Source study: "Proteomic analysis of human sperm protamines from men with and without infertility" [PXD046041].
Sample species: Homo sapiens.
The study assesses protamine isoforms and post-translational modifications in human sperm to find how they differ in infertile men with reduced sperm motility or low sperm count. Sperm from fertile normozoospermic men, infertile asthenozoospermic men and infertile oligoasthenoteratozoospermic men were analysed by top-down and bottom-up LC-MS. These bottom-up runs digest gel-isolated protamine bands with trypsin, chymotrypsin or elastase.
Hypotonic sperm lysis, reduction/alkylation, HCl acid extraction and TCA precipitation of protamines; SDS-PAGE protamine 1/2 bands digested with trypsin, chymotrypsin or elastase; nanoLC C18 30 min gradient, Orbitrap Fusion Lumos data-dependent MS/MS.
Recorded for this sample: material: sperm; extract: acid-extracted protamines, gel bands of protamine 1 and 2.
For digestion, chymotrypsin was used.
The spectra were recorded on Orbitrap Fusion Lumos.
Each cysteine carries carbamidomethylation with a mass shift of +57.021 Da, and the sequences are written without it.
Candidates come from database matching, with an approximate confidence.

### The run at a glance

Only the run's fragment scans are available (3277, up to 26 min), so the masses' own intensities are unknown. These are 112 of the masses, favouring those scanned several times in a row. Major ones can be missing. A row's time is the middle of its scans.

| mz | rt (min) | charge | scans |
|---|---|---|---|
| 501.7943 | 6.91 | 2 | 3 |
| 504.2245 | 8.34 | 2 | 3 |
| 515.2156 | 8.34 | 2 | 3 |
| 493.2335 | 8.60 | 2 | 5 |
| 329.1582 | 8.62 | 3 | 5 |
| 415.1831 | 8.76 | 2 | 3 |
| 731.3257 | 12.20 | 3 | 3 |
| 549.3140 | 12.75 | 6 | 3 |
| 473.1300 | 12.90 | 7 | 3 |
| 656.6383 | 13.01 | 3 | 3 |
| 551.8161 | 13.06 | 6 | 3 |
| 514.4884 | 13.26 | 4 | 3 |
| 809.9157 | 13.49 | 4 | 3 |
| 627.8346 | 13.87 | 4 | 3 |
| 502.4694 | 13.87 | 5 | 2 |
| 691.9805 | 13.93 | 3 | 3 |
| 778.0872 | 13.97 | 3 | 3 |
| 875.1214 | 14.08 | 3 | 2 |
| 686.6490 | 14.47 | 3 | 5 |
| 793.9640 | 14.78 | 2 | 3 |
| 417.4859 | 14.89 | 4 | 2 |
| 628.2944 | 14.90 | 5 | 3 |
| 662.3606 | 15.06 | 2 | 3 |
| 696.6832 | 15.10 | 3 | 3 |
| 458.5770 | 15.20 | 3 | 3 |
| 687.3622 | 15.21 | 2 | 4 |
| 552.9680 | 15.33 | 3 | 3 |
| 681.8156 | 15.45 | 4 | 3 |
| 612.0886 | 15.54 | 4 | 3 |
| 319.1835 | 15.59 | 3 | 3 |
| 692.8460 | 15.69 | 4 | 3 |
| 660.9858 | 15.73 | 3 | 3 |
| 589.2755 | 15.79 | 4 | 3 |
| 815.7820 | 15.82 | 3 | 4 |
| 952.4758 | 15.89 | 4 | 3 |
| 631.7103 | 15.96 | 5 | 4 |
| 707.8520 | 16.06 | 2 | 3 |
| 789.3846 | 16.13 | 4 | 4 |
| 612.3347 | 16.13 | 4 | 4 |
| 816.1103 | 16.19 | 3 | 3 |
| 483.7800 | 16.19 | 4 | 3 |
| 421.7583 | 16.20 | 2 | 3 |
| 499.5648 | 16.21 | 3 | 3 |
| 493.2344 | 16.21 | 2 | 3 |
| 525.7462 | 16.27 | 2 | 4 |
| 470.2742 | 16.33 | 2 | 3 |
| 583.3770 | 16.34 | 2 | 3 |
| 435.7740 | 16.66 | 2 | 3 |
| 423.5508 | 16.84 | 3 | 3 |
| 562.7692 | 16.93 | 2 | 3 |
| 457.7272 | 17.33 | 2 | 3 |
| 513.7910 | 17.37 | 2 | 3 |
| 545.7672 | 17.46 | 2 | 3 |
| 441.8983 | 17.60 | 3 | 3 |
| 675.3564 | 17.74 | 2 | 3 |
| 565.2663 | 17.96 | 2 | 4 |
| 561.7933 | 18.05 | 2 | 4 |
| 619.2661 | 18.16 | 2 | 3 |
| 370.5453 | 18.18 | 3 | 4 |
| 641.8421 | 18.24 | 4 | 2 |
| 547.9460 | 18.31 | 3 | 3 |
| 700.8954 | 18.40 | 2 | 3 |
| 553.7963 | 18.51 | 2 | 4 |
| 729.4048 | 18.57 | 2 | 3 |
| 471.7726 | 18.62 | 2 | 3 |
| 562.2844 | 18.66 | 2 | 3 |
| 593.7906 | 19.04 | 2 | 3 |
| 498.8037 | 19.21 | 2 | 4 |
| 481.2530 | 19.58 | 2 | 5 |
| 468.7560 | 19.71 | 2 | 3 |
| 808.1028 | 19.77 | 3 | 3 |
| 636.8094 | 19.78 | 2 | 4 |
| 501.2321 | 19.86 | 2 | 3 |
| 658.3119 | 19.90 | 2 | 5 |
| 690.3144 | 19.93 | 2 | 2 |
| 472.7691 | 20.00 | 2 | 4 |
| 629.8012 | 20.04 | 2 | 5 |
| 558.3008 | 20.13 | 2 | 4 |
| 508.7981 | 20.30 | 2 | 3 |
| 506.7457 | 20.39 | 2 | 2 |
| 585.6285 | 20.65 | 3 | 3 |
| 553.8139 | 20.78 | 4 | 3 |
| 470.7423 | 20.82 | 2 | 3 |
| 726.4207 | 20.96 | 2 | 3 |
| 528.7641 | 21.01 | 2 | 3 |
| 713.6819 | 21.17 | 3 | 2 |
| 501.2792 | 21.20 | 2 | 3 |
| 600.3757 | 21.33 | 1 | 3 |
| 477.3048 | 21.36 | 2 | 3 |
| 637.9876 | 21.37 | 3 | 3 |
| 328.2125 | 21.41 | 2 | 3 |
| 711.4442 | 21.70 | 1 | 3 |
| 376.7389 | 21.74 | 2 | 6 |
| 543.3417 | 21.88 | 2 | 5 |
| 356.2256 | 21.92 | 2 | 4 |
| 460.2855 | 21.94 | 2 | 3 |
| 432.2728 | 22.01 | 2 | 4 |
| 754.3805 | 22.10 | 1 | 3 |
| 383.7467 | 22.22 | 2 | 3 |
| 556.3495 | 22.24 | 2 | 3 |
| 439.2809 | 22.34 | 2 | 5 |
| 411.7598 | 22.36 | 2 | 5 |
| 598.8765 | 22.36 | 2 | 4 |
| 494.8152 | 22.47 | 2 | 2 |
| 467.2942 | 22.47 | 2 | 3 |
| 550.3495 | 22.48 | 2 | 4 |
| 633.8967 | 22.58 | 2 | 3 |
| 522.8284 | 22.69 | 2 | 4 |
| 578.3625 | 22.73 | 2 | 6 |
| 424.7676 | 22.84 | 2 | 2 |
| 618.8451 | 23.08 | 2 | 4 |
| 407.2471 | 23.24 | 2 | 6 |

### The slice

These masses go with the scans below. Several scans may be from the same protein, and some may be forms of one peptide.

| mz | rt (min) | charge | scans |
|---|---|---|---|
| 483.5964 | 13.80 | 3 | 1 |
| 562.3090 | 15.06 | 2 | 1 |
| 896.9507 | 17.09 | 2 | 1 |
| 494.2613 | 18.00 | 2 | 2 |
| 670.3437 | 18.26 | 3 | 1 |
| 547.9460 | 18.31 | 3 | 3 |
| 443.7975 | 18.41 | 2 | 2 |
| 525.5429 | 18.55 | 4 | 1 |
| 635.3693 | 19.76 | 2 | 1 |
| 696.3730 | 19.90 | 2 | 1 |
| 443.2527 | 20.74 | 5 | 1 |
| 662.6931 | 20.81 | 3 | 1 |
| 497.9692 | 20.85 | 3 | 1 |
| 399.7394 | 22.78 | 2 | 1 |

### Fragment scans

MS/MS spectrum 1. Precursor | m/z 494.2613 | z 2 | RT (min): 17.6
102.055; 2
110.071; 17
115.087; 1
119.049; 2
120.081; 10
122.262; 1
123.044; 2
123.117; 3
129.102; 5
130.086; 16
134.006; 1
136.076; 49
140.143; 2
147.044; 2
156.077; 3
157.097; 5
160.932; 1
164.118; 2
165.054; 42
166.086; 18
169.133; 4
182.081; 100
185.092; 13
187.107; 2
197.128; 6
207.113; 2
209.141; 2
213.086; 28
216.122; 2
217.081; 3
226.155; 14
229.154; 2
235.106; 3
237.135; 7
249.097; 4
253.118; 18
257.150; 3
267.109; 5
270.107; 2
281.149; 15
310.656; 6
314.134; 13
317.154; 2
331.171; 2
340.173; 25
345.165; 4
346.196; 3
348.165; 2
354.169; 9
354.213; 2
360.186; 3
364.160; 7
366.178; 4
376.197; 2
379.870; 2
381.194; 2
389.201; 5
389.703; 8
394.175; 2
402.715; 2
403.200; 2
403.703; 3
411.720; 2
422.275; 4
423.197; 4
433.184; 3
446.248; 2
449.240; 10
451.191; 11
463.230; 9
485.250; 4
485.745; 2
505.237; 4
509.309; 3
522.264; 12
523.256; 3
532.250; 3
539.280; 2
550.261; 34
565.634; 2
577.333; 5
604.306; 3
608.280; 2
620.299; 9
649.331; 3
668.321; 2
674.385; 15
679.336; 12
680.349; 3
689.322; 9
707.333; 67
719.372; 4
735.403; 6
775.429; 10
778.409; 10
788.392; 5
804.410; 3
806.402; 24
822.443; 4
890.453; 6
ID: PDTPKPVSF
Probability correct: 99%
Source protein: Cathelicidin antimicrobial peptide (CAMP, P49913)
Ions assigned: 120.081 imm. F, 166.086 y1, 185.092 a2, 213.086 b2, 235.106 y2-18, 253.118 y2, 314.134 b3, 402.715 b8-18(2+), 411.720 b8(2+), 422.275 internal PKPV, 449.240 y4, 485.250 precursor-18(2+), 485.745 precursor-17(2+), 509.309 internal PKPVS, 539.280 b5, 577.333 y5, 674.385 y6, 735.403 b7, 775.429 y7, 890.453 y8

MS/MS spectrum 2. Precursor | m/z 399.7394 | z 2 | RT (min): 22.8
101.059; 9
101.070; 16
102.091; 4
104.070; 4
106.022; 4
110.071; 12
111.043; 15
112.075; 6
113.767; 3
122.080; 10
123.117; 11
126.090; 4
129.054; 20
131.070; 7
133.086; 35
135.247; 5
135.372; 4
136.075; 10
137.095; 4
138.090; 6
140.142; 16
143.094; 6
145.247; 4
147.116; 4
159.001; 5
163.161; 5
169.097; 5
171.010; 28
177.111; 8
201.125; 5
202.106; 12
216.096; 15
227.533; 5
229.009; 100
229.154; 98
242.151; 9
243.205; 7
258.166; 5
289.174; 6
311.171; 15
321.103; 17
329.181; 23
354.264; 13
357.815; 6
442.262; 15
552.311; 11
ID: QSLLQPL
Probability correct: 85%
Source protein: Keratin, type II cytoskeletal 1 (KRT1, P04264) (or a close relative), a common contaminant
Ions assigned: 101.070 a1, 216.096 b2, 229.154 y2, 311.171 b3-18, 329.181 b3, 442.262 b4, 552.311 b5-18

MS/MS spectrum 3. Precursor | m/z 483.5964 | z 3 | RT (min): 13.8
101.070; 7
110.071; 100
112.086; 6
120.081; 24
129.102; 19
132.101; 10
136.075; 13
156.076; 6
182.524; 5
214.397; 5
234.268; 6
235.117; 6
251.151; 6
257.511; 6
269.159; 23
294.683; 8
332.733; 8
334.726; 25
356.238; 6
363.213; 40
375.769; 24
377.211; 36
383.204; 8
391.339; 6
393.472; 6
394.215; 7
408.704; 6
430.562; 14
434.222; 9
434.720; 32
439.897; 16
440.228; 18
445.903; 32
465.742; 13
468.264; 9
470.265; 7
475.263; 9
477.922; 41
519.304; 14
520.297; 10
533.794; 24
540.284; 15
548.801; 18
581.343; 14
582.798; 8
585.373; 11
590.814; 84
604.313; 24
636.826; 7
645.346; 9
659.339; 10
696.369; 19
ID: RAKYPHDVVNHL
Probability correct: 98%
Source protein: Sperm acrosome-associated protein 9 (SPACA9, Q96E40)
Ions assigned: 110.071 imm. H, 112.086 imm. R-17, 132.101 y1, 136.075 imm. Y, 235.117 internal PH, 251.151 b4-18(2+), 269.159 y2, 356.238 b3, 377.211 b6(2+), 383.204 y3, 408.704 y7-17(2+), 434.720 b7(2+), 465.742 y8(2+), 477.922 precursor-17(3+), 519.304 b4, 533.794 b9(2+), 581.343 y5, 590.814 b10(2+), 659.339 b11(2+), 696.369 y6

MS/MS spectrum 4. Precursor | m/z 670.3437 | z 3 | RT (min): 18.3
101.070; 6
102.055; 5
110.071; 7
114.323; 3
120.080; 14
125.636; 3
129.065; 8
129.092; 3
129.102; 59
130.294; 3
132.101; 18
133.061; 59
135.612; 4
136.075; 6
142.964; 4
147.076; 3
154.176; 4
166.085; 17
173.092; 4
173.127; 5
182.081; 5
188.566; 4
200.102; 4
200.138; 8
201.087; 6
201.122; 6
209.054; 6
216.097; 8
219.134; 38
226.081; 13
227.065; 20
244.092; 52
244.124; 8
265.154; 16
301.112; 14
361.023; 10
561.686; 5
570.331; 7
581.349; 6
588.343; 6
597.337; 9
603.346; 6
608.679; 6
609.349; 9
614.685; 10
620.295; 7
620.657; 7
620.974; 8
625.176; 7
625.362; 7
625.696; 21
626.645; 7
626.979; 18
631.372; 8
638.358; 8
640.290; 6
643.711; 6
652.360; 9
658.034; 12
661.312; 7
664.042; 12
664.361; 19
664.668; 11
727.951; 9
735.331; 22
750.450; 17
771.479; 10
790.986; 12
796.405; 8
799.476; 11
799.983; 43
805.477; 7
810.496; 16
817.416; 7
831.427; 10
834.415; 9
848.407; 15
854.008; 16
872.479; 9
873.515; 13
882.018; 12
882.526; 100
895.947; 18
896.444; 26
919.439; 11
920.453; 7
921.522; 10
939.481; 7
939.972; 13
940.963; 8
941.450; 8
ID: KAQYEDIAQKSKAEAESL
Probability correct: 99%
Source protein: Keratin, type II cytoskeletal 1 (KRT1, P04264) (or a close relative), a common contaminant
Ions assigned: 101.070 imm. Q, 102.055 imm. E, 132.101 y1, 136.075 imm. Y, 200.138 b2, 201.122 y2-18, 219.134 y2, 620.295 b5, 664.668 precursor-17(3+), 735.331 b6, 831.427 b15(2+), 834.415 y8, 848.407 b7, 895.947 b16(2+), 896.444 y16-18(2+), 919.439 b8, 940.963 y17(2+)

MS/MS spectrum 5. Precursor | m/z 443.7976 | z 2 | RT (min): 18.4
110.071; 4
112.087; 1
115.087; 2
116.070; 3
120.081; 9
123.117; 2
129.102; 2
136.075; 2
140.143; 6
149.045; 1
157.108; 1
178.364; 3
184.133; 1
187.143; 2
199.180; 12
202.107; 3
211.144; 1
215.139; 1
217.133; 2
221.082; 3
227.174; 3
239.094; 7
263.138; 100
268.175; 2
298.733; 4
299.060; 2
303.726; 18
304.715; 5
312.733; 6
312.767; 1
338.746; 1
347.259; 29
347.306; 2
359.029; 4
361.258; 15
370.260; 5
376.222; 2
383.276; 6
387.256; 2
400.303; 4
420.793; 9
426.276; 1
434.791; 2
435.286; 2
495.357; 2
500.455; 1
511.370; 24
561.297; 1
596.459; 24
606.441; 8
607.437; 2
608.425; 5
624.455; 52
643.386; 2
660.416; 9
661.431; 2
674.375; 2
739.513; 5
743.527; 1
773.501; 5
ID: LIRKLPF
Probability correct: 98%
Source protein: Histone H3.1 (H3C1, P68431) (or a close relative)
Ions assigned: 112.087 imm. R-17, 120.081 imm. F, 199.180 a2, 211.144 internal LP, 227.174 b2, 263.138 y2, 303.726 b5-18(2+), 312.733 b5(2+), 361.258 b6(2+), 376.222 y3, 383.276 b3, 387.256 y6(2+), 434.791 precursor-18(2+), 435.286 precursor-17(2+), 511.370 b4, 596.459 a5, 606.441 b5-18, 624.455 b5, 643.386 y5-17, 660.416 y5, 773.501 y6

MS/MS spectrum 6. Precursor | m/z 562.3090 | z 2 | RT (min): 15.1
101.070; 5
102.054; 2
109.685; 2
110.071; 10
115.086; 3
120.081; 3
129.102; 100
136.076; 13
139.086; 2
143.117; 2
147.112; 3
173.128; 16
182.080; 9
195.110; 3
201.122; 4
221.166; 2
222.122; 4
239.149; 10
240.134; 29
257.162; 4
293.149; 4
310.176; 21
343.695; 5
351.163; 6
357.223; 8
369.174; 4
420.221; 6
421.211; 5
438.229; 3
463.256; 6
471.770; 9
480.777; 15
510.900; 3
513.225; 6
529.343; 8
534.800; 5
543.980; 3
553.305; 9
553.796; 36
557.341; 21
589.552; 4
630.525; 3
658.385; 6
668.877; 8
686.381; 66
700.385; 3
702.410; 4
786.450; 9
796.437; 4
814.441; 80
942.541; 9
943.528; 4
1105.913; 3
ID: SLRSIEQKY
Probability correct: 99%
Source protein: Sperm acrosome-associated protein 9 (SPACA9, Q96E40)
Ions assigned: 101.070 imm. Q, 102.054 imm. E, 136.076 imm. Y, 173.128 a2, 182.080 y1, 201.122 b2, 257.162 internal QK, 293.149 y2-17, 310.176 y2, 343.695 b6(2+), 357.223 b3, 420.221 y3-18, 421.211 y3-17, 438.229 y3, 463.256 b8-17(2+), 471.770 b8(2+), 529.343 a5, 553.305 precursor-18(2+), 553.796 precursor-17(2+), 557.341 b5, 658.385 a6, 686.381 b6, 786.450 a7, 796.437 b7-18, 814.441 b7, 942.541 b8

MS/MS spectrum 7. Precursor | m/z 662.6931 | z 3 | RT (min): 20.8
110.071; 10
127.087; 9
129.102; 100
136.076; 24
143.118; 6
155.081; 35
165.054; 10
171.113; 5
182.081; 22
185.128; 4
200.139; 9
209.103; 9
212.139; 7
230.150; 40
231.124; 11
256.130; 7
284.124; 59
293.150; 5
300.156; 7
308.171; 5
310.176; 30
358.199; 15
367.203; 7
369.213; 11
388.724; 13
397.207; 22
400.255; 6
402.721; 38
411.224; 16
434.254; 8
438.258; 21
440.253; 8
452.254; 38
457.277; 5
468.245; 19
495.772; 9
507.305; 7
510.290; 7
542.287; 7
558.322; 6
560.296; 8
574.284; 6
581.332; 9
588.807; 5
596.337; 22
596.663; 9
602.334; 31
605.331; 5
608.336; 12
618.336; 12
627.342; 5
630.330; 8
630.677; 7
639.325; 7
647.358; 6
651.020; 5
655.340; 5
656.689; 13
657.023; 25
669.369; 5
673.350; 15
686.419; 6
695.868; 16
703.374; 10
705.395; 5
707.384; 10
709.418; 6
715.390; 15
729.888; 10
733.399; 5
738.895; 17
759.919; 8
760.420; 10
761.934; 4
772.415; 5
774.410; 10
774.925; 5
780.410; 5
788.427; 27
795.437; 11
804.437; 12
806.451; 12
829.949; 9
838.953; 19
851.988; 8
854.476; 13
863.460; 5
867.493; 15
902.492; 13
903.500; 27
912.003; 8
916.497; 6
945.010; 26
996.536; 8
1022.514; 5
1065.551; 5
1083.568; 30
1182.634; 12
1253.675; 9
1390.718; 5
ID: PGELAKHAVSEGTKAVTKY
Probability correct: 99%
Source protein: Histone H2B type 1-A (H2BC1, Q96A08) (or a close relative)
Ions assigned: 110.071 imm. H, 127.087 a2, 136.076 imm. Y, 143.118 internal AV-28, 155.081 b2, 171.113 internal AV, 182.081 y1, 185.128 internal LA, 200.139 internal AK, 209.103 internal HA, 212.139 internal TK-18, 230.150 internal TK, 256.130 a3, 284.124 b3, 293.150 y2-17, 300.156 internal GEL, 308.171 internal HAV, 310.176 y2, 358.199 b7-18(2+), 367.203 b7(2+), 369.213 a4, 397.207 b4, 400.255 internal TKAV, 402.721 b8(2+), 411.224 y3, 434.254 y8(2+), 440.253 a5, 452.254 b9(2+), 468.245 b5, 495.772 b10(2+), 510.290 y4, 542.287 y10(2+), 560.296 b11(2+), 581.332 y5, 588.807 b12(2+), 596.337 b6, 618.336 y12-18(2+), 627.342 y12(2+), 630.330 b13-18(2+), 639.325 b13(2+), 656.689 precursor-18(3+), 657.023 precursor-17(3+), 695.868 y13(2+), 703.374 b14(2+), 709.418 y6, 715.390 b7-18, 729.888 b15-18(2+), 733.399 b7, 738.895 b15(2+), 759.919 y14(2+), 760.420 y14(2+) M+1, 788.427 b16(2+), 795.437 y15(2+), 804.437 b8, 829.949 b17-18(2+), 838.953 b17(2+), 851.988 y16(2+), 867.493 y8, 903.500 b9, 916.497 y17(2+), 945.010 y18(2+), 996.536 y9, 1065.551 y10-18, 1083.568 y10, 1182.634 y11, 1253.675 y12, 1390.718 y13

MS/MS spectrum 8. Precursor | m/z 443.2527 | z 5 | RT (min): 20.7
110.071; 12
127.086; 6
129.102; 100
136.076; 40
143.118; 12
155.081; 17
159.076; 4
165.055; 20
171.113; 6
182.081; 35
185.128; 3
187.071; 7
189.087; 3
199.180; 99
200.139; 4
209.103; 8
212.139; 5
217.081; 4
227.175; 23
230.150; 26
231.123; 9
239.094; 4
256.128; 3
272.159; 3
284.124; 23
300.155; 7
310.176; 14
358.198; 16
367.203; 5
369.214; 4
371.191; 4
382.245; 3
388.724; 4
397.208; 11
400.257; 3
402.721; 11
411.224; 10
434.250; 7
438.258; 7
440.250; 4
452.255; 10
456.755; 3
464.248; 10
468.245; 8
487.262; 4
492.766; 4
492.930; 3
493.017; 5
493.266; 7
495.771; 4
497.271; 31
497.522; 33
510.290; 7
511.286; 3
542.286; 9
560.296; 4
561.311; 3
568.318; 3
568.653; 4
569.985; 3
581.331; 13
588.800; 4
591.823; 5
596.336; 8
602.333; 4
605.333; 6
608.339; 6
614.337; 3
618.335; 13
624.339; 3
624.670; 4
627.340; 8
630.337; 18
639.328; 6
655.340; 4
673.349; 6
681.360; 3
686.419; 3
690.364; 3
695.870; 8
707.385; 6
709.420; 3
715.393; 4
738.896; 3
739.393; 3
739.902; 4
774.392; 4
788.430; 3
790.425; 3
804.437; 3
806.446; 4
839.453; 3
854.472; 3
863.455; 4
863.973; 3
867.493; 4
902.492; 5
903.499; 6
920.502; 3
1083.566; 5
Relative to scan 7, the neutral mass is about 226.17 Da heavier. The peaks in common include that scan's y5, y6, y8, y8(2+), y10, y10(2+), y12(2+) and y13(2+). Moved by the same mass: that scan's b3 to 510.290 (b5 here).
ID: LLPGELAKHAVSEGTKAVTKY
Probability correct: 99%
Source protein: Histone H2B type 1-A (H2BC1, Q96A08) (or a close relative)
Ions assigned: 110.071 imm. H, 136.076 imm. Y, 182.081 y1, 199.180 a2, 227.175 b2, 272.159 internal AVT, 284.124 internal PGE, 300.155 internal GEL, 310.176 y2, 371.191 internal GELA, 397.208 internal LPGE, 400.257 internal TKAV, 411.224 y3, 434.250 y8(2+), 464.248 y13(3+), 468.245 internal PGELA, 493.266 y4-17, 510.290 b5, 542.286 y10(2+), 568.318 b17(3+), 568.653 b17(3+) M+1, 581.331 y5, 591.823 y11(2+), 596.336 internal PGELAK, 618.335 y12-18(2+), 627.340 y12(2+), 630.337 y18(3+), 695.870 y13(2+), 709.420 y6, 867.493 y8, 1083.566 y10

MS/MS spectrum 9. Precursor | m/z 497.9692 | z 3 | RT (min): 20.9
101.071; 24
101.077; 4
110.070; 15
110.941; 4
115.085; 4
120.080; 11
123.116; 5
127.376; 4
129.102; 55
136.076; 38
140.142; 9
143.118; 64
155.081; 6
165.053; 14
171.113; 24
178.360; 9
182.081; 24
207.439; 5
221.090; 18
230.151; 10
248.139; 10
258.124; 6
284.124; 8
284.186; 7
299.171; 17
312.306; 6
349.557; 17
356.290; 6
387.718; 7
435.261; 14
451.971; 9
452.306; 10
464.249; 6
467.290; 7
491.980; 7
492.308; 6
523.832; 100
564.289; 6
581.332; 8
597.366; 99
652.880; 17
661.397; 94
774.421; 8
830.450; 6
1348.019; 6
ID: GLQFPVGRVHRLL
Probability correct: 90%
Source protein: Histone H2A type 1-C (H2AC6, Q93077) (or a close relative)
Ions assigned: 101.071 imm. Q, 110.070 imm. H, 120.080 imm. F, 143.118 a2, 171.113 b2, 299.171 b3, 523.832 y9(2+), 597.366 y10(2+), 652.880 y11-17(2+), 661.397 y11(2+)

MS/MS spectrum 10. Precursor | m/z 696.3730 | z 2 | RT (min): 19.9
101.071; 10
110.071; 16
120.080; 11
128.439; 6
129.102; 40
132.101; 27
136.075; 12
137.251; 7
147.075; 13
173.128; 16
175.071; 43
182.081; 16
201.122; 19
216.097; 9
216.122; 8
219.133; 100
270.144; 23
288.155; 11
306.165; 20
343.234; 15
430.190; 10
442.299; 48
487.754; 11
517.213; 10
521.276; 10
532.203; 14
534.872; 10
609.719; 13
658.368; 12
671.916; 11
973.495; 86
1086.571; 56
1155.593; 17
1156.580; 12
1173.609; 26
ID: KTLVSQSNDLSSL
Probability correct: 99%
Source protein: Sperm acrosome-associated protein 9 (SPACA9, Q96E40)
Ions assigned: 101.071 imm. Q, 132.101 y1, 147.075 internal SS-28, 175.071 internal SS, 201.122 y2-18, 216.097 internal SQ, 219.133 y2, 288.155 y3-18, 306.165 y3, 343.234 b3, 430.190 internal SNDL, 442.299 b4, 973.495 b9, 1086.571 b10, 1155.593 b11-18, 1156.580 b11-17, 1173.609 b11

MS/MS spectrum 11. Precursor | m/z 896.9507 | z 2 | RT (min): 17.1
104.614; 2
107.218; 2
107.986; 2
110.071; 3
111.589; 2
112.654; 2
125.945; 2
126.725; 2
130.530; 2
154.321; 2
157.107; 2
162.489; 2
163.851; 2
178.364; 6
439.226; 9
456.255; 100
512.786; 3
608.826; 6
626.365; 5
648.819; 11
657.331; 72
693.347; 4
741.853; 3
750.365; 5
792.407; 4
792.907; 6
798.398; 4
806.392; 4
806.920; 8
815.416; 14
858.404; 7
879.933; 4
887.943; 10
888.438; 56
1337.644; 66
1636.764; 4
ID: RAIDGINQRSSDANLY
Probability correct: 90%
Source protein: Cathelicidin antimicrobial peptide (CAMP, P49913)
Ions assigned: 439.226 b4-17, 456.255 b4, 512.786 b9(2+), 626.365 b6, 648.819 b12-17(2+), 657.331 b12(2+), 887.943 precursor-18(2+), 888.438 precursor-17(2+), 1337.644 y12

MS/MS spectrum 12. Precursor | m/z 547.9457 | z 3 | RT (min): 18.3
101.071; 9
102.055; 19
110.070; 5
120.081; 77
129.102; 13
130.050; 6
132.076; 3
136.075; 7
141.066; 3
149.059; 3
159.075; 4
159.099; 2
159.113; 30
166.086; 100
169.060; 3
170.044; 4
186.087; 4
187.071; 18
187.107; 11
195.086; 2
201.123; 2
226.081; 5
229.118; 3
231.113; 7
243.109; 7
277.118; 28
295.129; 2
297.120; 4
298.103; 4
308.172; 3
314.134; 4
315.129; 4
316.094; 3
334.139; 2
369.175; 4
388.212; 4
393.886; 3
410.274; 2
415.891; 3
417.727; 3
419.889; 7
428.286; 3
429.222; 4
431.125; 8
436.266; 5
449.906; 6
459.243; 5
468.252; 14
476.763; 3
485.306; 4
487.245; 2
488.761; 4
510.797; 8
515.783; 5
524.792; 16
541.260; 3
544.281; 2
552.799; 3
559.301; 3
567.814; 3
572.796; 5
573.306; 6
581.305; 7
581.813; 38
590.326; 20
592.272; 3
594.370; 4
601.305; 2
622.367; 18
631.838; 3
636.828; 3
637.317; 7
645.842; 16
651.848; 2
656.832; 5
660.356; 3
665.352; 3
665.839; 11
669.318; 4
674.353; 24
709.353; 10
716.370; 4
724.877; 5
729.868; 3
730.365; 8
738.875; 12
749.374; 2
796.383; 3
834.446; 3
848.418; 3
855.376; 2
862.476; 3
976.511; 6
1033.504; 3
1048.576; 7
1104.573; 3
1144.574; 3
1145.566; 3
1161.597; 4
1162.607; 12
ID: SVKLGHPDTLNQGEF
Probability correct: 99%
Source protein: Protein S100-A9 (S100A9, P06702)
Ions assigned: 101.071 imm. Q, 102.055 imm. E, 110.070 imm. H, 120.081 imm. F, 159.075 internal GE-28, 159.113 a2, 166.086 y1, 169.060 internal GE-18, 186.087 internal QG, 187.071 internal GE, 187.107 b2, 195.086 internal GH, 243.109 internal NQ, 277.118 y2-18, 295.129 y2, 297.120 internal QGE-18, 308.172 internal LGH, 314.134 internal PDT, 315.129 internal QGE, 334.139 y3-18, 410.274 b4-18, 417.727 b8(2+), 428.286 b4, 436.266 internal KLGH, 459.243 b9-18(2+), 468.252 b9(2+), 485.306 b5, 515.783 b10-18(2+), 524.792 b10(2+), 541.260 internal PDTLN, 573.306 b11-17(2+), 581.813 b11(2+), 594.370 a6, 622.367 b6, 645.842 b12(2+), 665.352 b13-18(2+), 665.839 b13-17(2+), 669.318 internal PDTLNQ, 674.353 b13(2+), 729.868 b14-18(2+), 730.365 b14-17(2+), 738.875 b14(2+), 834.446 b8, 1048.576 b10

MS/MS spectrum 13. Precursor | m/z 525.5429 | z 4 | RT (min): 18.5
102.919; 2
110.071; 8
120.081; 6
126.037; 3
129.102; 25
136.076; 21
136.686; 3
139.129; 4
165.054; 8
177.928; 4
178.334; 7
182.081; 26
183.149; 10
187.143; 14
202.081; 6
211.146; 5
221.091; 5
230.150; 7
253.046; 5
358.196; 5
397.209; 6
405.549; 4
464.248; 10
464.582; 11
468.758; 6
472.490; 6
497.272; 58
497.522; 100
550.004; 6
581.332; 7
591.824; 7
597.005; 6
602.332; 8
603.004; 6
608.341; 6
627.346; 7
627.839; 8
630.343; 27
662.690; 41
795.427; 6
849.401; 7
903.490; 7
Relative to scan 8, the neutral mass is about 113.08 Da lighter. Recurring here: scan 8's y1, y11(2+), y12(2+) and y18(3+). Shifted by that mass: that scan's b5 to 397.209 (b4 here).
ID: LPGELAKHAVSEGTKAVTKY
Probability correct: 90%
Source protein: Histone H2B type 1-A (H2BC1, Q96A08) (or a close relative)
Ions assigned: 110.071 imm. H, 136.076 imm. Y, 182.081 y1, 183.149 a2, 211.146 b2, 397.209 b4, 464.248 b14(3+), 464.582 b14(3+) M+1, 497.272 y19(4+), 497.522 y19(4+) M+1, 581.332 b6, 591.824 y11(2+), 627.346 y12(2+), 630.343 y18(3+), 662.690 y19(3+), 795.427 b16(2+)

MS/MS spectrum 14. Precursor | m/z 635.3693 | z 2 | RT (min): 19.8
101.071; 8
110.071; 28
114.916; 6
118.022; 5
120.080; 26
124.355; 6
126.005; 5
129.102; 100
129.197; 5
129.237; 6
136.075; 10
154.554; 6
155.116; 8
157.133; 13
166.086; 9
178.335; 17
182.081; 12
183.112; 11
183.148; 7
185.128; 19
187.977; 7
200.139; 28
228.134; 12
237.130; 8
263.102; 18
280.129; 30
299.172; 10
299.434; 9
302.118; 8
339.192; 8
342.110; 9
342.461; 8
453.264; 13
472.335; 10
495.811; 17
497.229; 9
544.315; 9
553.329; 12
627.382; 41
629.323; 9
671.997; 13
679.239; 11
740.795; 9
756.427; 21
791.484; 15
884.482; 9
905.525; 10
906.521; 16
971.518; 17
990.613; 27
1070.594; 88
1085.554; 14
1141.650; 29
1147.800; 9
ID: KAPIRPDIVNF
Probability correct: 90%
Source protein: Large ribosomal subunit protein uL4 (RPL4, P36578)
Ions assigned: 120.080 imm. F, 166.086 y1, 183.112 b2-17, 200.139 b2, 263.102 y2-17, 280.129 y2, 495.811 b9(2+), 544.315 b10-17(2+), 990.613 b9, 1070.594 y9, 1141.650 y10

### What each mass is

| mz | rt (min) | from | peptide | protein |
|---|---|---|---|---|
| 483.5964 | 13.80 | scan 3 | RAKYPHDVVNHL | SPACA9 |
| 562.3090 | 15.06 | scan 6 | SLRSIEQKY | SPACA9 |
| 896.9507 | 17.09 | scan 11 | RAIDGINQRSSDANLY | CAMP |
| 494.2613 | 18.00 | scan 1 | PDTPKPVSF | CAMP |
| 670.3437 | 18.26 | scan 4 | KAQYEDIAQKSKAEAESL | KRT1 (or a close relative), a contaminant |
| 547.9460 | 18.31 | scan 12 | SVKLGHPDTLNQGEF | S100A9 |
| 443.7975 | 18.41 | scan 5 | LIRKLPF | H3C1 (or a close relative) |
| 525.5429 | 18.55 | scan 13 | LPGELAKHAVSEGTKAVTKY | H2BC1 (or a close relative) |
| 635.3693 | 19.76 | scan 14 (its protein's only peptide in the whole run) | KAPIRPDIVNF | RPL4 (rests on one peptide) |
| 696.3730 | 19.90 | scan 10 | KTLVSQSNDLSSL | SPACA9 |
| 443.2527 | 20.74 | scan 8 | LLPGELAKHAVSEGTKAVTKY | H2BC1 (or a close relative) |
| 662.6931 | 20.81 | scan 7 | PGELAKHAVSEGTKAVTKY | H2BC1 (or a close relative) |
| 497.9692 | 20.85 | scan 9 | GLQFPVGRVHRLL | H2AC6 (or a close relative) |
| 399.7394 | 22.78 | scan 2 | QSLLQPL | KRT1 (or a close relative), a contaminant |

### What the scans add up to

- Scans 1 and 11: 2 peptides of Cathelicidin antimicrobial peptide (CAMP, P49913). These scans cover residues 41-56 and 71-79 of its 170 residues.
- Scans 2 and 4: 2 peptides of Keratin, type II cytoskeletal 1 (KRT1, P04264), a common contaminant. These scans cover residues 159-165 and 355-372 of its 644 residues. 1 of the peptides could also come from a close relative.
- Scans 3, 6 and 10: 3 peptides of Sperm acrosome-associated protein 9 (SPACA9, Q96E40). These scans cover residues 7-15 and 101-125 of its 222 residues.
- Scans 7, 8 and 13: 3 peptides of Histone H2B type 1-A (H2BC1, Q96A08). These scans cover residues 103-123 of its 127 residues. Each could also come from a close relative.